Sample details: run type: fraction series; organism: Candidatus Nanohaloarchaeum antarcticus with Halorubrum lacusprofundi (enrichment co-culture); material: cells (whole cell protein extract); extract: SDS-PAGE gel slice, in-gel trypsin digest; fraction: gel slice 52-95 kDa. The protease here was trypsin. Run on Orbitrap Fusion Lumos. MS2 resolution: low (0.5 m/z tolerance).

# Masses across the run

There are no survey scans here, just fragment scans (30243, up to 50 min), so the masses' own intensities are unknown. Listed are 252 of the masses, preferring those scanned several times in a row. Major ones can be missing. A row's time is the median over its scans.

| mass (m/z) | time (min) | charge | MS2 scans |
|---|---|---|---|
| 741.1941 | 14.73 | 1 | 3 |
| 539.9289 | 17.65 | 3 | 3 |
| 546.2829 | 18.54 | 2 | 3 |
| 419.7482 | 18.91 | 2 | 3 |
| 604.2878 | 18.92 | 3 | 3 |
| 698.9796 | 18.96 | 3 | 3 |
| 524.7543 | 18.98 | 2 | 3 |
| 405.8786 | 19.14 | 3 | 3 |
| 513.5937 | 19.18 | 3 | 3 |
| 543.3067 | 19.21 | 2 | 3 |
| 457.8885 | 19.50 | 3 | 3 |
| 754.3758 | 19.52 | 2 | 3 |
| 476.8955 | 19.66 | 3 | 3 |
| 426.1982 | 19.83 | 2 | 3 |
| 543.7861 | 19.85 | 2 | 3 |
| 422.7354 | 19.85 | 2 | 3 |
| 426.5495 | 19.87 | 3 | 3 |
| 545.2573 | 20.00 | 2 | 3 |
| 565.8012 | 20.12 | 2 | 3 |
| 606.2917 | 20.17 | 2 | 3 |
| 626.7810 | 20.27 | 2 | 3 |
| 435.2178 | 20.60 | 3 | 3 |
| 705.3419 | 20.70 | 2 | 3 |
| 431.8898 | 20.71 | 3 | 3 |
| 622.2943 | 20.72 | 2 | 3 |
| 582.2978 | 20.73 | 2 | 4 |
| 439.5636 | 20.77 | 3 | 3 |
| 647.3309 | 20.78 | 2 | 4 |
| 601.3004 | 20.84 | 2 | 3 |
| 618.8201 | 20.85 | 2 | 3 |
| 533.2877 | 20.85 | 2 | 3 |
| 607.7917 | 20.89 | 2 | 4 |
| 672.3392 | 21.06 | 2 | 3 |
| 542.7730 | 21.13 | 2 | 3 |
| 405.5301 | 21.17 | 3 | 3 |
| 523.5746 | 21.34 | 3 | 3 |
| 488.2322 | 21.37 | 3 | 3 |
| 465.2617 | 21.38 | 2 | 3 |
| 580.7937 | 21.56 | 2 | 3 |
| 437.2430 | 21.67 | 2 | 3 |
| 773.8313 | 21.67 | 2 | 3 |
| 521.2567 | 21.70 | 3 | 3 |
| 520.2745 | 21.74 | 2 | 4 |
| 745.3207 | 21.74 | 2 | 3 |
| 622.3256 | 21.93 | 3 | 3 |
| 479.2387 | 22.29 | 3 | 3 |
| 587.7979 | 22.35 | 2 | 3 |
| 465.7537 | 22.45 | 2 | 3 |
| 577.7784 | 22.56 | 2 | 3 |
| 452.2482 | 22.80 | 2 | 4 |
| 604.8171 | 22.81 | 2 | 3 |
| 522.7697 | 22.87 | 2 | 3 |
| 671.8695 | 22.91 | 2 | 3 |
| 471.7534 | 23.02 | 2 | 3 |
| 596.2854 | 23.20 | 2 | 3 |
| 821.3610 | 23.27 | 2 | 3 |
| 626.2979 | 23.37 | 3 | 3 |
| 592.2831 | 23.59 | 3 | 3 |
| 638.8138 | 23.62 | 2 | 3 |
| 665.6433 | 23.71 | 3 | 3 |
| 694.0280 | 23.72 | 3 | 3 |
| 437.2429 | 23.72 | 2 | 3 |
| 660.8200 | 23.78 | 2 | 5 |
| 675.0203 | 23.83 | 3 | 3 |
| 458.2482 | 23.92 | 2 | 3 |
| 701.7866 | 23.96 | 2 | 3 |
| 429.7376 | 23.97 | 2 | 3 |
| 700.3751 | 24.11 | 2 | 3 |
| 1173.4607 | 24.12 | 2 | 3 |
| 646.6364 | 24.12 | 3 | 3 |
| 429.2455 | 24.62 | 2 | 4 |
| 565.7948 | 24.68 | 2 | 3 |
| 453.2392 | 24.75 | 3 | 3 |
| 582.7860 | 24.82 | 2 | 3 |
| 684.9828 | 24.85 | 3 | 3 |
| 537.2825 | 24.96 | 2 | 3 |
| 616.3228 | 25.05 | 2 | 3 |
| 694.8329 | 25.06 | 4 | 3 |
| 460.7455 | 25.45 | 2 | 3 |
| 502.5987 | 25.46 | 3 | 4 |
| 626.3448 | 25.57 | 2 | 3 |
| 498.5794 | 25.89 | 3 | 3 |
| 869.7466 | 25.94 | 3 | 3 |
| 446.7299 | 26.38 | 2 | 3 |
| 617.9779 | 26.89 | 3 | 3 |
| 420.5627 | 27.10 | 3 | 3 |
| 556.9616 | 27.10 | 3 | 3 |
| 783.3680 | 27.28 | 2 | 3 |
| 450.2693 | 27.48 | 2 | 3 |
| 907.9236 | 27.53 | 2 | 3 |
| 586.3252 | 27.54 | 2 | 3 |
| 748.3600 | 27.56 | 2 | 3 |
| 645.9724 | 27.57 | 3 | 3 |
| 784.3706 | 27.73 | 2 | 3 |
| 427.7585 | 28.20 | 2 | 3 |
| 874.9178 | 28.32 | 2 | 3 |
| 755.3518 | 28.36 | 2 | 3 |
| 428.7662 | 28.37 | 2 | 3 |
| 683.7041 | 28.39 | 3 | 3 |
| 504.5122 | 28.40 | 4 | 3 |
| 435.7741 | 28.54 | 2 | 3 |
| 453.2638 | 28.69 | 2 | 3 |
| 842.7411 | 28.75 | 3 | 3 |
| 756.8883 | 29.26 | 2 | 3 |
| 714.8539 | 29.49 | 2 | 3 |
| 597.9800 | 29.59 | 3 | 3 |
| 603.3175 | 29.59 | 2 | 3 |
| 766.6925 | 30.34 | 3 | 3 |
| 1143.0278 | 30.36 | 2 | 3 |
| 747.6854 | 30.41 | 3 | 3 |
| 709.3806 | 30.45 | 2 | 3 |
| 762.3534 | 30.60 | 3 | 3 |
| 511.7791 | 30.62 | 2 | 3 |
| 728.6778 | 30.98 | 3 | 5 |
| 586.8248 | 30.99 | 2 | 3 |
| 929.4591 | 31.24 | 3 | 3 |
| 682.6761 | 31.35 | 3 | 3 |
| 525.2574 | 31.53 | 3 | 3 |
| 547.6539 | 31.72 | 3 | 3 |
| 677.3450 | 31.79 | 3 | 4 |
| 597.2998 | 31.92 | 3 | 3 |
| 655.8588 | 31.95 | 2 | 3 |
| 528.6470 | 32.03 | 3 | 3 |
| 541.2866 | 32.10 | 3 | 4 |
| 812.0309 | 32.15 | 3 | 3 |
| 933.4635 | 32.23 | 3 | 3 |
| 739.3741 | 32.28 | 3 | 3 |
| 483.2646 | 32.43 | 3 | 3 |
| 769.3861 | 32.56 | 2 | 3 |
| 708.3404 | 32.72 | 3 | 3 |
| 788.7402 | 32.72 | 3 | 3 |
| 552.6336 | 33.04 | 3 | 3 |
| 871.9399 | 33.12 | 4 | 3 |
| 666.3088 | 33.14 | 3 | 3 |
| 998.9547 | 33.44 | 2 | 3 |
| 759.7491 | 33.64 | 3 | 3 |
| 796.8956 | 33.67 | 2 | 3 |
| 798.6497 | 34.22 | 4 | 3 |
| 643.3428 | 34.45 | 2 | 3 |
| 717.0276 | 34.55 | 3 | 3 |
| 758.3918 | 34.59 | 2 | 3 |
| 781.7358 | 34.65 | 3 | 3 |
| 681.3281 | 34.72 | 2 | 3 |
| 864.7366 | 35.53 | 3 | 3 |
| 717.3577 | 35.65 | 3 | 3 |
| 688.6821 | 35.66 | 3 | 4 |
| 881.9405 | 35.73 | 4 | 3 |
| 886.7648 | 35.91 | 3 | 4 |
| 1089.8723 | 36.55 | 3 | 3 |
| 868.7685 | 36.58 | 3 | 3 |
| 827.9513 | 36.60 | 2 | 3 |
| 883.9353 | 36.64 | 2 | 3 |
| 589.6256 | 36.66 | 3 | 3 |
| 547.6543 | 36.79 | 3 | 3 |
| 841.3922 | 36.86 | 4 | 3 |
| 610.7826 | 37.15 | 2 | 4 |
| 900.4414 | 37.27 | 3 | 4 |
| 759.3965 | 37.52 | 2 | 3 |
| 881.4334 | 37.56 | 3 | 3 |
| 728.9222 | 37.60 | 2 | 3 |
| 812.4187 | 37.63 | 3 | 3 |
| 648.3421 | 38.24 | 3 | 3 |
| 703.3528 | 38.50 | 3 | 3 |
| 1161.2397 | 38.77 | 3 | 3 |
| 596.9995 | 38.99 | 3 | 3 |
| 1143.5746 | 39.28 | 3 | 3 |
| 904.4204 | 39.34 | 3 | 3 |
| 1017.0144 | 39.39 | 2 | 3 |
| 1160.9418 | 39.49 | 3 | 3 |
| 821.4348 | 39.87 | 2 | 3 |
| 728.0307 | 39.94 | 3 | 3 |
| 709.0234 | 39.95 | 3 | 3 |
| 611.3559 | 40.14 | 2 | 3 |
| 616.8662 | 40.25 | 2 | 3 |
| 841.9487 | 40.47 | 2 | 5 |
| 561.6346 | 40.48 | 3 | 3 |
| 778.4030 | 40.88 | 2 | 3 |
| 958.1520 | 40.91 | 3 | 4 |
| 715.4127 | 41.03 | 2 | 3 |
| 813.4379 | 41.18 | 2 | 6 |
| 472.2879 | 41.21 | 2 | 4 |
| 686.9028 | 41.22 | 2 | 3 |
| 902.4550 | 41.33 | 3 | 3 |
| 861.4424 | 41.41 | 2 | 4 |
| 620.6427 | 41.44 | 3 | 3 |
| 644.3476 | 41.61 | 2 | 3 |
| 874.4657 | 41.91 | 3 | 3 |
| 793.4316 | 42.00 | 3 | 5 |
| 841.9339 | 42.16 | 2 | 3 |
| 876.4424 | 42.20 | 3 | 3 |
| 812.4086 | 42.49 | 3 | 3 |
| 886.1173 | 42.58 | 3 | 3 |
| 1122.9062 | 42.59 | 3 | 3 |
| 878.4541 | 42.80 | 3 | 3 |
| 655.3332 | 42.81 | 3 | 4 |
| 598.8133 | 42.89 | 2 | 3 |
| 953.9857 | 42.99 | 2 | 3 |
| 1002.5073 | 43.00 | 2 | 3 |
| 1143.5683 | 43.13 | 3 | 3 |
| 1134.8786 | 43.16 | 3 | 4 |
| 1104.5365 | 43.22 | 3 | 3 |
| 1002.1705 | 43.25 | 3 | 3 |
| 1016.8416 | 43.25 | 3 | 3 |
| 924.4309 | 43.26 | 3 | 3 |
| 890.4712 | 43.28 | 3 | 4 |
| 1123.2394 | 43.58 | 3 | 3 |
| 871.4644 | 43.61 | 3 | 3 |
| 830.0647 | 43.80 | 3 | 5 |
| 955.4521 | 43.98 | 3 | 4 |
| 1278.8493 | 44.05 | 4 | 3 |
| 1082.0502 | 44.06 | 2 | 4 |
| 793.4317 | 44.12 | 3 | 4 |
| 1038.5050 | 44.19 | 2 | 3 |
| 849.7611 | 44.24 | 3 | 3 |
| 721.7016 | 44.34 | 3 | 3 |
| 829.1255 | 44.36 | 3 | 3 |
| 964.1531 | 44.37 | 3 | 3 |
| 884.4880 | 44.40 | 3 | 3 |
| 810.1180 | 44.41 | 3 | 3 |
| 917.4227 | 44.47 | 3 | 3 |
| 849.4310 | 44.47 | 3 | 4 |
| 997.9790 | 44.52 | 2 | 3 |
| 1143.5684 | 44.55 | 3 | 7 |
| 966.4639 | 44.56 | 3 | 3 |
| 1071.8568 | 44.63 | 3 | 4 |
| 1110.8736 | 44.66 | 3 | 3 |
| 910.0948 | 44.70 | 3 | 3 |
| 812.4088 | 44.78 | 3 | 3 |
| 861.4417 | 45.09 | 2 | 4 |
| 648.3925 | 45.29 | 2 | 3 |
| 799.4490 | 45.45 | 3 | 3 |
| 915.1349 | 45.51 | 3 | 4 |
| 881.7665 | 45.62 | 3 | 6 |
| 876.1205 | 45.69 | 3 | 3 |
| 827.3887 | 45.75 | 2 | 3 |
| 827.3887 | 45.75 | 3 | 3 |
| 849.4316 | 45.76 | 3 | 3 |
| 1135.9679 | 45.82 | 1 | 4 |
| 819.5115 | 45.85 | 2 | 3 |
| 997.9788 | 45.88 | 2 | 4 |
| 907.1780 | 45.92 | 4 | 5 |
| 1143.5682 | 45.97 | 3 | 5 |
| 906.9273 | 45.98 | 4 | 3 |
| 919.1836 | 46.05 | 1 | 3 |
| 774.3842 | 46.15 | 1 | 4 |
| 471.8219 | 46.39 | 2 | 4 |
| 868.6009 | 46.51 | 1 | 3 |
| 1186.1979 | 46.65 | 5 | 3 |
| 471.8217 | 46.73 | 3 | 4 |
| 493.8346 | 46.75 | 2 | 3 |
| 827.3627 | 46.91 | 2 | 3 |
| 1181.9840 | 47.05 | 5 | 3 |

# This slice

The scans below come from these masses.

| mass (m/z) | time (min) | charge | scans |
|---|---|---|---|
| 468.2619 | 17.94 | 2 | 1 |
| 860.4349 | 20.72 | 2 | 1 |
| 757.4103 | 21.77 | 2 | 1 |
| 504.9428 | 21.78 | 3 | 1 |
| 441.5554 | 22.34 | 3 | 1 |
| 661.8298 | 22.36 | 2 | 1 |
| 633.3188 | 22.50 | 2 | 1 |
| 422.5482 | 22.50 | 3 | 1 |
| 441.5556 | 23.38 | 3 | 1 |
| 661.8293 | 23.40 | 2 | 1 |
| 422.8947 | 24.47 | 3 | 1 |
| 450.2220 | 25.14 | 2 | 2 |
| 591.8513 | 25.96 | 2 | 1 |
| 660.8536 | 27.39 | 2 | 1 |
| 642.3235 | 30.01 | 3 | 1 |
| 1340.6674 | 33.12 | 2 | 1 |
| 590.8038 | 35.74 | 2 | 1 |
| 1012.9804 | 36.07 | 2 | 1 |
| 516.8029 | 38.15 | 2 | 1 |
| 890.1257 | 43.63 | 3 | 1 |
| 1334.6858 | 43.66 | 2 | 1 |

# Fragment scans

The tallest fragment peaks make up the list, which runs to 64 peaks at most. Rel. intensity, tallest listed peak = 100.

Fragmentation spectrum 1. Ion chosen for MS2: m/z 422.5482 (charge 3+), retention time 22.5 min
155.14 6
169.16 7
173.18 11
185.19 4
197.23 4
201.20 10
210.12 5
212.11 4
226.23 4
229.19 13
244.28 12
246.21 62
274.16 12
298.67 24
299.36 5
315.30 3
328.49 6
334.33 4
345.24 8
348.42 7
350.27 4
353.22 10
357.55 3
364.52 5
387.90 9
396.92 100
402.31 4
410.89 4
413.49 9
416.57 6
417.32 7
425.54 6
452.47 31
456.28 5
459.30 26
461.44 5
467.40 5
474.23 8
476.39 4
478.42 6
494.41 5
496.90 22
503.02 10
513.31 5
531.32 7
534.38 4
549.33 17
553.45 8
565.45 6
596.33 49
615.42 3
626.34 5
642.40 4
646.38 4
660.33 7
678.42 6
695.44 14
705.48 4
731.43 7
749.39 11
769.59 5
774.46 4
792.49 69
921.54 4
What it could be: {"C[Carbamidomethyl]LAEPVHGSAPK": 0.99}
Assignments:
- 244.28: y2
- 315.30: y3
- 402.31: y4
- 459.30: y5
- 596.33: y6
- 298.67: y6^2
- 695.44: y7
- 348.42: y7^2
- 792.49: y8
- 396.92: y8^2
- 921.54: y9
- 461.44: y9^2
- 496.90: y10^2
- 553.45: y11^2
- 274.16: b2
- 345.24: b3
- 173.18: b3^2
- 474.23: b4
- 476.39: b9^2
- 226.23: y2-18
- 678.42: y7-17
- 774.46: y8-18
- 387.90: y8-18^2
- 452.47: y9-18^2
- 456.28: b4-18
- 503.02: b10-18^2
- 246.21: a2

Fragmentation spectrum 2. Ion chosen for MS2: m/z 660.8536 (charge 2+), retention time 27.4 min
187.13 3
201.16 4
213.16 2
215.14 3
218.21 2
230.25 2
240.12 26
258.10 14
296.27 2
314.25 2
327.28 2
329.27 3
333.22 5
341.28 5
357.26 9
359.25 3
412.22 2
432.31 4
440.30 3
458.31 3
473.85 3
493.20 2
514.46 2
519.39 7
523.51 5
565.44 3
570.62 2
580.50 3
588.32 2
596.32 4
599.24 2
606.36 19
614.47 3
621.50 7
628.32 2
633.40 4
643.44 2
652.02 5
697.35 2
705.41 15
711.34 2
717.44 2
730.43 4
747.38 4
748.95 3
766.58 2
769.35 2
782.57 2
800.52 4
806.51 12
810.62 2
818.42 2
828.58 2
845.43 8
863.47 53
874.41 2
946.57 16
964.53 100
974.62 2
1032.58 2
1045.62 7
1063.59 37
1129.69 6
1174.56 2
What it could be: {"GSIVTGTVSSVDAK": 0.99}
Assignments:
- 218.21: y2
- 333.22: y3
- 432.31: y4
- 519.39: y5
- 606.36: y6
- 705.41: y7
- 806.51: y8
- 863.47: y9
- 964.53: y10
- 1063.59: y11
- 258.10: b3
- 357.26: b4
- 458.31: b5
- 1174.56: b13
- 201.16: y2-17
- 845.43: y9-18
- 946.57: y10-18
- 1045.62: y11-18
- 240.12: b3-18
- 440.30: b5-18
- 697.35: b8-18
- 230.25: a3
- 329.27: a4
- 652.02: precursor-18^2

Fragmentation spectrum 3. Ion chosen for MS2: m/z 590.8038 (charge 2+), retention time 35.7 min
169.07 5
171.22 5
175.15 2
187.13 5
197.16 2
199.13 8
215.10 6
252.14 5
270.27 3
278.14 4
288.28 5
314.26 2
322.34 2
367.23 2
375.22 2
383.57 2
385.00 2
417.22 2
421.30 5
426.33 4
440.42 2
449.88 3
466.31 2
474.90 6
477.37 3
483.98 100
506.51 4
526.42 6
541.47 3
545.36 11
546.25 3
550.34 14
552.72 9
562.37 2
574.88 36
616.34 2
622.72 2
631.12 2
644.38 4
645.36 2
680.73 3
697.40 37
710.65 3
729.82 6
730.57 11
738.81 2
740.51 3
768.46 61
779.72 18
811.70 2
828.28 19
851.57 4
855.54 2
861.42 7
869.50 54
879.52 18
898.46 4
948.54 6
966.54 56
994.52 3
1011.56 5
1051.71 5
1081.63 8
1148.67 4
What it could be: {"VDPTAFEVFR": 0.99}
Assignments:
- 175.15: y1
- 322.34: y2
- 421.30: y3
- 550.34: y4
- 697.40: y5
- 768.46: y6
- 869.50: y7
- 966.54: y8
- 483.98: y8^2
- 1081.63: y9
- 541.47: y9^2
- 215.10: b2
- 851.57: y7-18
- 948.54: y8-18
- 197.16: b2-18
- 466.31: b5-18
- 187.13: a2

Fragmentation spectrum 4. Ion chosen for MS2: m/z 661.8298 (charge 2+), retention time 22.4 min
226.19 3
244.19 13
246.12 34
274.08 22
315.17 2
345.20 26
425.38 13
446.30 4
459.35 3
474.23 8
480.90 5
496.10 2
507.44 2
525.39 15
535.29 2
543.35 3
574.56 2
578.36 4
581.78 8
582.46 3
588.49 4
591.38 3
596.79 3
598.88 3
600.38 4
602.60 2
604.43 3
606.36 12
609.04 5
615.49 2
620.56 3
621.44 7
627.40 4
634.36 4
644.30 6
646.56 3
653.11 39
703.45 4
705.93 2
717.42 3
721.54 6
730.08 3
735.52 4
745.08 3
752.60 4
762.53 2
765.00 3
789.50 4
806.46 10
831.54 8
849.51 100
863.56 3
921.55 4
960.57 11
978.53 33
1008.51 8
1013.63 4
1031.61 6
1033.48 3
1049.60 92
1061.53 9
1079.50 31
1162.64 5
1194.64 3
Against scan 1, this peptide measures about 57.02 Da heavier. The peaks in common include scan 1's b2, b3, b4, y2, y3 and y5. Moved by the same mass, divided by the ion's charge: that scan's y8 to 849.51, y8^2 to 425.38, y9 to 978.53, y10^2 to 525.39, y11^2 to 581.78.
What it could be: {"C[Carbamidomethyl]LAEPVH[Carbamidomethyl]GSAPK": 0.70}
Assignments:
- 244.19: y2
- 315.17: y3
- 459.35: y5
- 849.51: y8
- 425.38: y8^2
- 978.53: y9
- 1049.60: y10
- 525.39: y10^2
- 1162.64: y11
- 581.78: y11^2
- 274.08: b2
- 345.20: b3
- 474.23: b4
- 921.55: b8
- 1008.51: b9
- 1079.50: b10
- 226.19: y2-18
- 831.54: y8-18
- 960.57: y9-18
- 1031.61: y10-18
- 1061.53: b10-18
- 246.12: a2
- 446.30: a4
- 543.35: a5
- 653.11: precursor-18^2

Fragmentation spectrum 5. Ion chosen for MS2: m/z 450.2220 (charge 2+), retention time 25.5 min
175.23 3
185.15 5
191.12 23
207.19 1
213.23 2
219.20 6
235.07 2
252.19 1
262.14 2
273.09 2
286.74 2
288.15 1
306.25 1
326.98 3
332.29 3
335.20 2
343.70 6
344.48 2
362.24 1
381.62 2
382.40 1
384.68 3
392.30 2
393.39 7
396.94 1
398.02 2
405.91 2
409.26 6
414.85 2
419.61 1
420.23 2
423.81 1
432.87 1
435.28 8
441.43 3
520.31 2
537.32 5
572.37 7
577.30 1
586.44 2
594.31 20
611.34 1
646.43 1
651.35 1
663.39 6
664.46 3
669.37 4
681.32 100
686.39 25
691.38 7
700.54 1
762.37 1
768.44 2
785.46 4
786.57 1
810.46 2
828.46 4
What it could be: {"AFSGQFSR": 0.99}
Assignments:
- 175.23: y1
- 262.14: y2
- 409.26: y3
- 537.32: y4
- 594.31: y5
- 681.32: y6
- 828.46: y7
- 414.85: y7^2
- 219.20: b2
- 520.31: y4-17
- 663.39: y6-18
- 191.12: a2
- 335.20: a4
- 441.43: precursor-18^2
- 664.46: y6-18 M+1

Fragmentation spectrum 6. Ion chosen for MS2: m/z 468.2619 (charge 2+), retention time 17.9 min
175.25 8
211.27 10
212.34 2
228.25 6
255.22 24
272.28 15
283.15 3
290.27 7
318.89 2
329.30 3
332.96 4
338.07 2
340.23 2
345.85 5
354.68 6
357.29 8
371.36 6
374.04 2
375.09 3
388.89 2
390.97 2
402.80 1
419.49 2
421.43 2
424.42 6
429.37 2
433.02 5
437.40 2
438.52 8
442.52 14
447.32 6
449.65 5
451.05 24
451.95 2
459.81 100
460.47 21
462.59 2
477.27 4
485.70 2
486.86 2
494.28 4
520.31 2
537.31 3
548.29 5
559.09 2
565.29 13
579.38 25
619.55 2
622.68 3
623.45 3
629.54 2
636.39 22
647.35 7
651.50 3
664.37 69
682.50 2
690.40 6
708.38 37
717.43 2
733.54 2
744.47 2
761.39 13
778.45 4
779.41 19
What it could be: {"AREHAVPR": 0.99}
Assignments:
- 175.25: y1
- 272.28: y2
- 371.36: y3
- 442.52: y4
- 579.38: y5
- 708.38: y6
- 228.25: b2
- 357.29: b3
- 494.28: b4
- 565.29: b5
- 664.37: b6
- 761.39: b7
- 255.22: y2-17
- 690.40: y6-18
- 211.27: b2-17
- 477.27: b4-17
- 548.29: b5-17
- 647.35: b6-17
- 329.30: a3
- 636.39: a6

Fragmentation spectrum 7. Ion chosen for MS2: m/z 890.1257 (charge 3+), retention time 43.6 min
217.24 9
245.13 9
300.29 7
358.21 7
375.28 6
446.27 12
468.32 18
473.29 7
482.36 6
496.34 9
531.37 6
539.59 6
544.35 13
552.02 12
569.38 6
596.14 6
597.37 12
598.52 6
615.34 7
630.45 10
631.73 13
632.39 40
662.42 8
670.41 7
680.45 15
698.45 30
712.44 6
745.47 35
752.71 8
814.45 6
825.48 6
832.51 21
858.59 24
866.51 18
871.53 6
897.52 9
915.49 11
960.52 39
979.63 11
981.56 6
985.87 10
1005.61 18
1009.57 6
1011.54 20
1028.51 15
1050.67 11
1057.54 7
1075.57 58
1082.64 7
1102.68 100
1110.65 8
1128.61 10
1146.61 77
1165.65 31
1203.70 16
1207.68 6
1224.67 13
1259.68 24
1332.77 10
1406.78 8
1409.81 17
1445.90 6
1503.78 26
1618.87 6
What it could be: {"LADPVTTPALADPFLADAGSLWAAER": 0.99}
Assignments:
- 375.28: y3
- 446.27: y4
- 632.39: y5
- 745.47: y6
- 832.51: y7
- 960.52: y9
- 1075.57: y10
- 1146.61: y11
- 1259.68: y12
- 630.45: y12^2
- 1406.78: y13
- 1503.78: y14
- 1618.87: y15
- 985.87: y19^2
- 300.29: b3
- 496.34: b5
- 597.37: b6
- 698.45: b7
- 866.51: b9
- 979.63: b10
- 1050.67: b11
- 1165.65: b12
- 631.73: b13^2
- 1409.81: b14
- 358.21: y3-17
- 615.34: y5-17
- 814.45: y7-18
- 871.53: y8-18
- 1057.54: y10-18
- 1128.61: y11-18
- 680.45: b7-18
- 468.32: a5
- 569.38: a6
- 670.41: a7
- 598.52: b6 M+1

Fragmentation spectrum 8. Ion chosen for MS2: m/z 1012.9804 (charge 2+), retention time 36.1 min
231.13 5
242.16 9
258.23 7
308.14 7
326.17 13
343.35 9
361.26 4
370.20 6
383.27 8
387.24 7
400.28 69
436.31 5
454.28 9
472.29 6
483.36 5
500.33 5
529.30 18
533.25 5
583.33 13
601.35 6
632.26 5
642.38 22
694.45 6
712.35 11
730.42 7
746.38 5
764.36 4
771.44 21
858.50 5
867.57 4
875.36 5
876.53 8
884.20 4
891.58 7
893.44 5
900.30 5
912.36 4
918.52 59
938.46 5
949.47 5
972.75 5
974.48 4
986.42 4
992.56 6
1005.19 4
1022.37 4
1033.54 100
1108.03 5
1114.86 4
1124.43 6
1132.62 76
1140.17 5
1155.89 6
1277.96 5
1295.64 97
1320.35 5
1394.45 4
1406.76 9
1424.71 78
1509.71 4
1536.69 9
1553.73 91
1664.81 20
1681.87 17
What it could be: {"ETLQEEYVDFELEPAGR": 0.99}
Assignments:
- 400.28: y4
- 529.30: y5
- 642.38: y6
- 771.44: y7
- 918.52: y8
- 1033.54: y9
- 1132.62: y10
- 1295.64: y11
- 1424.71: y12
- 1553.73: y13
- 1681.87: y14
- 231.13: b2
- 472.29: b4
- 601.35: b5
- 730.42: b6
- 893.44: b7
- 992.56: b8
- 383.27: y4-17
- 1406.76: y12-18
- 1536.69: y13-17
- 1664.81: y14-17
- 326.17: b3-18
- 454.28: b4-18
- 583.33: b5-18
- 712.35: b6-18
- 875.36: b7-18
- 876.53: b7-17
- 974.48: b8-18

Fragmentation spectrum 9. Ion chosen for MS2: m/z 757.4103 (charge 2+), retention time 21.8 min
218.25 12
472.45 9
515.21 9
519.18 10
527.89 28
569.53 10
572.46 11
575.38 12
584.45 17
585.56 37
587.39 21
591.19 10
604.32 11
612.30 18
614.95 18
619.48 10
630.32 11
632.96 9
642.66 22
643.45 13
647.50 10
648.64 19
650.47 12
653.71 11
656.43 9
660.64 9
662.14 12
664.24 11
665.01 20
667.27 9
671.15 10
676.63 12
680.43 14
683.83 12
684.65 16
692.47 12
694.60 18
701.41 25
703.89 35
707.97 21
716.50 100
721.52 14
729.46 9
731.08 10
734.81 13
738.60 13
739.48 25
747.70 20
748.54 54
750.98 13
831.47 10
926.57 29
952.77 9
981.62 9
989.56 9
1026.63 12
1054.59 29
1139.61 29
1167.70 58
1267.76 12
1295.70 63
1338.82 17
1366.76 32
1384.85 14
What it could be: {"LTESRPQNQLQAK with an M+1 precursor": 0.99}
Assignments:
- 218.25: y2
- 701.41: y6
- 585.56: y10^2
- 1054.59: b9
- 1167.70: b10
- 1295.70: b11
- 1366.76: b12
- 656.43: a6
- 1026.63: a9
- 1267.76: a11
- 1338.82: a12
- 587.39: b5 or y5
- 926.57: y8 or b8

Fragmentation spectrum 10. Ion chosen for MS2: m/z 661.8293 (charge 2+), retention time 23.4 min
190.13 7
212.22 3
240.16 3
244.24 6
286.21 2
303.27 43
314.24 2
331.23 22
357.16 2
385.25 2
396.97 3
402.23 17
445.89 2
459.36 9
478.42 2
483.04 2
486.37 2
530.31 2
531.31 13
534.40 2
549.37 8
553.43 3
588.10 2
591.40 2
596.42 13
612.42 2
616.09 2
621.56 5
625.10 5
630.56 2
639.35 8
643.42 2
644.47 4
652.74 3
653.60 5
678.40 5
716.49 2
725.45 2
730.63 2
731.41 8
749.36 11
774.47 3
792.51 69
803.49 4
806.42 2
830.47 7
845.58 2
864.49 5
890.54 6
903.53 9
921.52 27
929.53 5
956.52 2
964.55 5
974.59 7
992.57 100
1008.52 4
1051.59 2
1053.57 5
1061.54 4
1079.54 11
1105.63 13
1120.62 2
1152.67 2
Against scan 1, this peptide measures about 57.02 Da heavier. Shared peaks include that scan's y2, y5, y6, y8, y8^2 and y11^2. Shifted by that mass: scan 1's b2 to 331.23, b4 to 531.31.
What it could be: {"[Carbamidomethyl]-C[Carbamidomethyl]LAEPVHGSAPK": 0.90}
Assignments:
- 244.24: y2
- 459.36: y5
- 596.42: y6
- 792.51: y8
- 396.97: y8^2
- 992.57: y10
- 1105.63: y11
- 553.43: y11^2
- 331.23: b2
- 531.31: b4
- 864.49: b7
- 1008.52: b9
- 1079.54: b10
- 678.40: y7-17
- 774.47: y8-18
- 974.59: y10-18
- 1061.54: b10-18
- 190.13: a1
- 303.27: a2
- 402.23: b3 or y4
- 903.53: y9-18 or b8-18
- 921.52: y9 or b8

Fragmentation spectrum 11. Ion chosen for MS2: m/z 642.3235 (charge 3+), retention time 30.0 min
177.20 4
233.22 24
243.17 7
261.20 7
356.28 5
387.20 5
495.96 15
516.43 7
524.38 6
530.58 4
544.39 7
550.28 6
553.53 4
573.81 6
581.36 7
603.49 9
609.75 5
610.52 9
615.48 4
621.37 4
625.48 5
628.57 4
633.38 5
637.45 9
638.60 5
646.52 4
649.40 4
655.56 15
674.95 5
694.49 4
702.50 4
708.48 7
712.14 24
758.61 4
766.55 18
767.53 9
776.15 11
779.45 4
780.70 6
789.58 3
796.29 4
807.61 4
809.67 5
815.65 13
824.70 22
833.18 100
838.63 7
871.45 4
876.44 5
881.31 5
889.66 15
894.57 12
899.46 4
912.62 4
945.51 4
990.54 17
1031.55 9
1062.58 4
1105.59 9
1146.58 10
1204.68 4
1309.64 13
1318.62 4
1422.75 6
What it could be: {"FINQLYDHQYGAQSLK": 0.99}
Assignments:
- 603.49: y6
- 766.55: y7
- 1146.58: y10
- 573.81: y10^2
- 1309.64: y11
- 655.56: y11^2
- 1422.75: y12
- 712.14: y12^2
- 776.15: y13^2
- 833.18: y14^2
- 889.66: y15^2
- 261.20: b2
- 779.45: b6
- 233.22: a2
- 894.57: y8 or b7
- 1031.55: y9 or b8
- 767.53: y7 M+1

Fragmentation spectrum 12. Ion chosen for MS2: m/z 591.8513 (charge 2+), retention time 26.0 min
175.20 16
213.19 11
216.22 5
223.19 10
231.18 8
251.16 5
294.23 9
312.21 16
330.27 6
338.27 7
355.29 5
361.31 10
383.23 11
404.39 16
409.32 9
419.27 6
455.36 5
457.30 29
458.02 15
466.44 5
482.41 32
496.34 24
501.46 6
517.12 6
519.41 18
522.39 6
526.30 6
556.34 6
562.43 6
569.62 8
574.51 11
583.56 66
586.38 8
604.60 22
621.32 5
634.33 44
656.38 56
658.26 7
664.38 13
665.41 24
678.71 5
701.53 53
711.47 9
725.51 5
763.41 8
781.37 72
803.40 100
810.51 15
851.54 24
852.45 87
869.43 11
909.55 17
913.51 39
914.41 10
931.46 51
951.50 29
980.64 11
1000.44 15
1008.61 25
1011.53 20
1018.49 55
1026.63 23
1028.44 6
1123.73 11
What it could be: {"RLPDTQVVVR": 0.99}
Assignments:
- 175.20: y1
- 701.53: y6
- 913.51: y8
- 457.30: y8^2
- 1026.63: y9
- 482.41: b4
- 711.47: b6
- 810.51: b7
- 909.55: b8
- 1008.61: b9
- 355.29: y3-18
- 980.64: a9
- 914.41: y8 M+1

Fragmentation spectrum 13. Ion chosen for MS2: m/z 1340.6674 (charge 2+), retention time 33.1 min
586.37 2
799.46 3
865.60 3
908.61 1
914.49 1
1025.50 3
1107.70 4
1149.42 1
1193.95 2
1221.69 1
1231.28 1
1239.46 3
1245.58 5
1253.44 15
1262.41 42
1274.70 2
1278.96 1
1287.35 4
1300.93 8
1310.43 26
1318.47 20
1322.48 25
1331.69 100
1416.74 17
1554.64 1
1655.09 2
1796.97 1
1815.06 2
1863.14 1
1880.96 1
What it could be: {"HRYEVNPEYIDRLEAGGLTFSGR with an M+1 precursor": 0.90}
Assignments:
- 865.60: y9
- 1107.70: y11
- 1655.09: y15
- 586.37: b4
- 799.46: b6
- 1025.50: b8
- 1416.74: b11
- 1815.06: b14
- 1253.44: b22^2
- 1245.58: y12-18
- 1796.97: b14-18

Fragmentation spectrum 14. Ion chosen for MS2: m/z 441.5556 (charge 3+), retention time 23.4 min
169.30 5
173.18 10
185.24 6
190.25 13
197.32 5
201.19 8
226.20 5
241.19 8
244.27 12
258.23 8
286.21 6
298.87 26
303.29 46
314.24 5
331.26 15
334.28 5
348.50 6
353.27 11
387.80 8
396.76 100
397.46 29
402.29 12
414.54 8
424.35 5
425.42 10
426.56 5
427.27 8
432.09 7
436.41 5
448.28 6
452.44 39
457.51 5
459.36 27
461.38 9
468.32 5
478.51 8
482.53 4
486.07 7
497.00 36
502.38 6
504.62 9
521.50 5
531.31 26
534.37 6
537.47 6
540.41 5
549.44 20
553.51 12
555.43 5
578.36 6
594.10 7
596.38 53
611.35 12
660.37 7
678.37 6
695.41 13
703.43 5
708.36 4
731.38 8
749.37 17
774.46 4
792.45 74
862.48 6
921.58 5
The same neutral mass as scan 10, in a different charge state and at about the same time. The peaks in common include that scan's b2, b4, y2, y5, y6, y8, y8^2 and y11^2.
What it could be: {"[Carbamidomethyl]-C[Carbamidomethyl]LAEPVHGSAPK": 0.90}
Assignments:
- 244.27: y2
- 459.36: y5
- 596.38: y6
- 298.87: y6^2
- 695.41: y7
- 348.50: y7^2
- 792.45: y8
- 396.76: y8^2
- 497.00: y10^2
- 553.51: y11^2
- 331.26: b2
- 531.31: b4
- 504.62: b9^2
- 540.41: b10^2
- 226.20: y2-18
- 578.36: y6-18
- 774.46: y8-18
- 611.35: b5-17
- 303.29: a2
- 402.29: y4 or b3
- 452.44: b8-18^2 or y9-18^2
- 461.38: y9^2 or b8^2

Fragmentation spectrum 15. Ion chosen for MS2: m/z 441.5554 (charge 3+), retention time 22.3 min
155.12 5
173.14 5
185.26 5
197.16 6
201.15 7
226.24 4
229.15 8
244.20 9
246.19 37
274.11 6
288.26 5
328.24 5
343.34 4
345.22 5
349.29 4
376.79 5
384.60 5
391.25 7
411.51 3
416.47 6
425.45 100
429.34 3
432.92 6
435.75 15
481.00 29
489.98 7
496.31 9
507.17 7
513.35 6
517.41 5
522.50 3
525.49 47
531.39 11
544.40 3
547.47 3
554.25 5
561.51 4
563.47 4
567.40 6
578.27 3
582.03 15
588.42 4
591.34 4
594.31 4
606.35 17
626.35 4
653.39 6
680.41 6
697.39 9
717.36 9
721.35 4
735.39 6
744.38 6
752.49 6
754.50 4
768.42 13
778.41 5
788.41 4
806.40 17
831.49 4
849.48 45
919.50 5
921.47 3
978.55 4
Compared with scan 1, the neutral mass is about 57.02 Da heavier. The peaks in common include scan 1's b2, b3 and y2. Shifted by that mass, divided by the ion's charge: that scan's y6 to 653.39, y7 to 752.49, y7^2 to 376.79, y8 to 849.48, y8^2 to 425.45.
What it could be: {"C[Carbamidomethyl]LAEPVH[Carbamidomethyl]GSAPK": 0.85}
Assignments:
- 244.20: y2
- 653.39: y6
- 752.49: y7
- 376.79: y7^2
- 849.48: y8
- 425.45: y8^2
- 978.55: y9
- 489.98: y9^2
- 525.49: y10^2
- 582.03: y11^2
- 274.11: b2
- 345.22: b3
- 921.47: b8
- 481.00: y9-18^2
- 531.39: b10-18^2
- 246.19: a2
- 435.75: precursor-18^3

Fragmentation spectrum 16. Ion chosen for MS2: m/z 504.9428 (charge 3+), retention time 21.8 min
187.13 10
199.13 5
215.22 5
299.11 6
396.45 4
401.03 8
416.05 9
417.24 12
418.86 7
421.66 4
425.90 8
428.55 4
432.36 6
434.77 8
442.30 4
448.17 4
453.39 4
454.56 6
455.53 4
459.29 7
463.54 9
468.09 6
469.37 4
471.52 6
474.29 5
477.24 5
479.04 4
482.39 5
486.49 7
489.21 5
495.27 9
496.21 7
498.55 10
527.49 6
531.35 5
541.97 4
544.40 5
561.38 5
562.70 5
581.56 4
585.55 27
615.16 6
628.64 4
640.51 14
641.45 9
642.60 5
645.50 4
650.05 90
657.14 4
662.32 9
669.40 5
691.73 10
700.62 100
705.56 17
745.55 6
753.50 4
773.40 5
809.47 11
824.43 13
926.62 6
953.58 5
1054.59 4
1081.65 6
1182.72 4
What it could be: {"LTESRPQNQLQAK": 0.80}
Assignments:
- 459.29: y4
- 541.97: y9^2
- 585.55: y10^2
- 650.05: y11^2
- 700.62: y12^2
- 215.22: b2
- 1054.59: b9
- 442.30: y4-17
- 187.13: a2
- 463.54: b8^2 or y8^2
- 691.73: y12-18^2 or y12-17^2

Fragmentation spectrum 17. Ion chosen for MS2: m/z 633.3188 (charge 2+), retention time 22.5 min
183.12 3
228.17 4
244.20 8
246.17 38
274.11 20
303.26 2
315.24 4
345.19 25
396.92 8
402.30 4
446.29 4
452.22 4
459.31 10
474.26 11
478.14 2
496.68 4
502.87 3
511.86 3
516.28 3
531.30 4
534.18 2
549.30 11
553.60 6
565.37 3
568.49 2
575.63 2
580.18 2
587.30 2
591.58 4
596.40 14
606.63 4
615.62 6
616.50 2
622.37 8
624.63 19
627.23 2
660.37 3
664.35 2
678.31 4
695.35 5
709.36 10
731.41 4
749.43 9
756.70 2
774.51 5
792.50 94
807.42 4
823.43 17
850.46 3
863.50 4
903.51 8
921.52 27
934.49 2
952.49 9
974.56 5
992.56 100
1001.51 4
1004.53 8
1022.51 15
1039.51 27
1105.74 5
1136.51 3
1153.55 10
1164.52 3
The same neutral mass as scan 1, in a different charge state and at about the same time. Recurring here: scan 1's y3, y4, y5, y6, y7, y8, y8^2 and y9.
What it could be: {"C[Carbamidomethyl]LAEPVHGSAPK": 0.99}
Assignments:
- 244.20: y2
- 315.24: y3
- 402.30: y4
- 459.31: y5
- 596.40: y6
- 695.35: y7
- 792.50: y8
- 396.92: y8^2
- 921.52: y9
- 992.56: y10
- 1105.74: y11
- 274.11: b2
- 345.19: b3
- 474.26: b4
- 807.42: b7
- 1022.51: b10
- 678.31: y7-17
- 774.51: y8-18
- 903.51: y9-18
- 974.56: y10-18
- 1004.53: b10-18
- 246.17: a2
- 446.29: a4
- 624.63: precursor-18^2

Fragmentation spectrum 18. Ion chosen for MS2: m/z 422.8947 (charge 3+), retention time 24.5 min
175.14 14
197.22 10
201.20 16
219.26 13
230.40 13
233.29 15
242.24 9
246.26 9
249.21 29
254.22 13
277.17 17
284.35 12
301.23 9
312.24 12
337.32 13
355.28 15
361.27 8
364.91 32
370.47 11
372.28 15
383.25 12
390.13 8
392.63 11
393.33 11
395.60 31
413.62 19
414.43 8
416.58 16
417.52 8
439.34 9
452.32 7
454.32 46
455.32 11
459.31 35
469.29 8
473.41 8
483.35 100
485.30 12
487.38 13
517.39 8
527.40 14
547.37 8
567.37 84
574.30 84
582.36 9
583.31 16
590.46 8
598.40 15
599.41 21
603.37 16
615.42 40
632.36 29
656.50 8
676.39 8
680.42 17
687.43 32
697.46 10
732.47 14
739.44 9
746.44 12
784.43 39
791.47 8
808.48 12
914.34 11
What it could be: {"RPTQPLDFHR": 0.99}
Assignments:
- 175.14: y1
- 312.24: y2
- 459.31: y3
- 574.30: y4
- 687.43: y5
- 784.43: y6
- 254.22: b2
- 355.28: b3
- 483.35: b4
- 242.24: b4^2
- 808.48: b7
- 676.39: b6-17

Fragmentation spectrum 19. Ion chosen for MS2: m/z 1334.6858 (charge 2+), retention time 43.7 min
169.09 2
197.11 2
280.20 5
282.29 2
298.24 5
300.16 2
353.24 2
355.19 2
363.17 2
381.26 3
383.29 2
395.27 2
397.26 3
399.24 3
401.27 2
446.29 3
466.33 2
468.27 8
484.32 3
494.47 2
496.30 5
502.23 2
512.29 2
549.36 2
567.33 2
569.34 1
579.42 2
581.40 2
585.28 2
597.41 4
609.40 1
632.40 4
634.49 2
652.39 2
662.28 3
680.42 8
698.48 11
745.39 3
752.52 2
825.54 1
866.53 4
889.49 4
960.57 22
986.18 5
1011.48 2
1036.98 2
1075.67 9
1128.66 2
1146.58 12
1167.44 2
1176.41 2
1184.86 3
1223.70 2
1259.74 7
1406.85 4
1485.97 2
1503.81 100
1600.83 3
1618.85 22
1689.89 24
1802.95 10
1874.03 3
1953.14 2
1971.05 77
The same neutral mass as scan 7, in a different charge state and at about the same time. Recurring here: that scan's y9, y10, y11, y12, y13, y14, y15 and y19^2.
What it could be: {"LADPVTTPALADPFLADAGSLWAAER": 0.99}
Assignments:
- 446.29: y4
- 632.40: y5
- 745.39: y6
- 889.49: y8
- 960.57: y9
- 1075.67: y10
- 1146.58: y11
- 1259.74: y12
- 1406.85: y13
- 1503.81: y14
- 1618.85: y15
- 1689.89: y16
- 1802.95: y17
- 1874.03: y18
- 1971.05: y19
- 986.18: y19^2
- 300.16: b3
- 397.26: b4
- 496.30: b5
- 597.41: b6
- 698.48: b7
- 866.53: b9
- 1128.66: y11-18
- 1600.83: y15-18
- 579.42: b6-18
- 680.42: b7-18
- 468.27: a5

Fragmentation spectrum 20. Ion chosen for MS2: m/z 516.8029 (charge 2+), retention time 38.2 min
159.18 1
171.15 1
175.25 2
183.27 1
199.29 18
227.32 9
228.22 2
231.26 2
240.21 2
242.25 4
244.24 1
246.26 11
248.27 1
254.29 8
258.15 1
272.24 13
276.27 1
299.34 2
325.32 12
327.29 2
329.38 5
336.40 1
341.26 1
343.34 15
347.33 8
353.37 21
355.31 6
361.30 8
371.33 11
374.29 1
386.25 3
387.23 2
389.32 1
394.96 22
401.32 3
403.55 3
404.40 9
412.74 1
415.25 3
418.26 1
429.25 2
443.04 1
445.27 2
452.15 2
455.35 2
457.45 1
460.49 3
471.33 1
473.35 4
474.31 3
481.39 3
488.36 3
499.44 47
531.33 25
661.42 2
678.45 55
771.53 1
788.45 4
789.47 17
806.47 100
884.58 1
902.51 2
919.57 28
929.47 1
What it could be: {"ILQFGLWR": 0.99}
Assignments:
- 175.25: y1
- 361.30: y2
- 531.33: y4
- 678.45: y5
- 806.47: y6
- 919.57: y7
- 460.49: y7^2
- 227.32: b2
- 355.31: b3
- 343.34: y2-18
- 788.45: y6-18
- 789.47: y6-17
- 902.51: y7-17
- 199.29: a2
- 327.29: a3

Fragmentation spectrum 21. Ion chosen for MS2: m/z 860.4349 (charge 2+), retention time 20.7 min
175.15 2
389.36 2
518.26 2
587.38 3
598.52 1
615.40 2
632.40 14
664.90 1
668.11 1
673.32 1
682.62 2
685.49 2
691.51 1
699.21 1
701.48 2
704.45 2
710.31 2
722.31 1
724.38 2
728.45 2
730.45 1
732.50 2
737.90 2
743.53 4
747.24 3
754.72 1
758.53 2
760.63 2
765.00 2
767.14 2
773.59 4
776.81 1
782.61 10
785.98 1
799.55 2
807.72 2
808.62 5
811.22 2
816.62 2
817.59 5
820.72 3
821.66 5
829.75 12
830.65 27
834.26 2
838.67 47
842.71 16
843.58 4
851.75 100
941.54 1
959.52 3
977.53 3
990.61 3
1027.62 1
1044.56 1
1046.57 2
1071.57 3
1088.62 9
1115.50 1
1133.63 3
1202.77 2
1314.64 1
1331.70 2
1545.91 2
What it could be: {"TRVTERETDNETIR": 0.95}
Assignments:
- 175.15: y1
- 389.36: y3
- 632.40: y5
- 977.53: y8
- 1133.63: y9
- 587.38: b5
- 743.53: b6
- 1088.62: b9
- 1331.70: b11
- 1545.91: b13
- 773.59: b13^2
- 615.40: y5-17
- 959.52: y8-18
- 1071.57: b9-17
- 851.75: precursor-18^2

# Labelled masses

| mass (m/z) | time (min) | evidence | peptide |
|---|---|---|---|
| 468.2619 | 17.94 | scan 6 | AREHAVPR |
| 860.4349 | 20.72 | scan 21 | TRVTERETDNETIR |
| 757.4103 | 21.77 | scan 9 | LTESRPQNQLQAK with an M+1 precursor |
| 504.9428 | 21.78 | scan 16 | LTESRPQNQLQAK (uncertain) |
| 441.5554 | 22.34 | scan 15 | C[Carbamidomethyl]LAEPVH[Carbamidomethyl]GSAPK |
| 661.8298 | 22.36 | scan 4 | C[Carbamidomethyl]LAEPVH[Carbamidomethyl]GSAPK (uncertain) |
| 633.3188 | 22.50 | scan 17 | C[Carbamidomethyl]LAEPVHGSAPK |
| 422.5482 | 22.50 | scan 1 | C[Carbamidomethyl]LAEPVHGSAPK |
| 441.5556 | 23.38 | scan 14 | [Carbamidomethyl]-C[Carbamidomethyl]LAEPVHGSAPK |
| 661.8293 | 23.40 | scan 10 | [Carbamidomethyl]-C[Carbamidomethyl]LAEPVHGSAPK |
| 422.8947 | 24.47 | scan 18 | RPTQPLDFHR |
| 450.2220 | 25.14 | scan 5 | AFSGQFSR |
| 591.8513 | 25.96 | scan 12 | RLPDTQVVVR |
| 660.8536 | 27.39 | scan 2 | GSIVTGTVSSVDAK |
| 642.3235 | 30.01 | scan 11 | FINQLYDHQYGAQSLK |
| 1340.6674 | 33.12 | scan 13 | HRYEVNPEYIDRLEAGGLTFSGR with an M+1 precursor |
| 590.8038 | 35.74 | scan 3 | VDPTAFEVFR |
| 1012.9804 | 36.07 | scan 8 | ETLQEEYVDFELEPAGR |
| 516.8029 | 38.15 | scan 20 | ILQFGLWR |
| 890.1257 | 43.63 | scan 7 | LADPVTTPALADPFLADAGSLWAAER |
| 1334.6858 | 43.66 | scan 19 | LADPVTTPALADPFLADAGSLWAAER |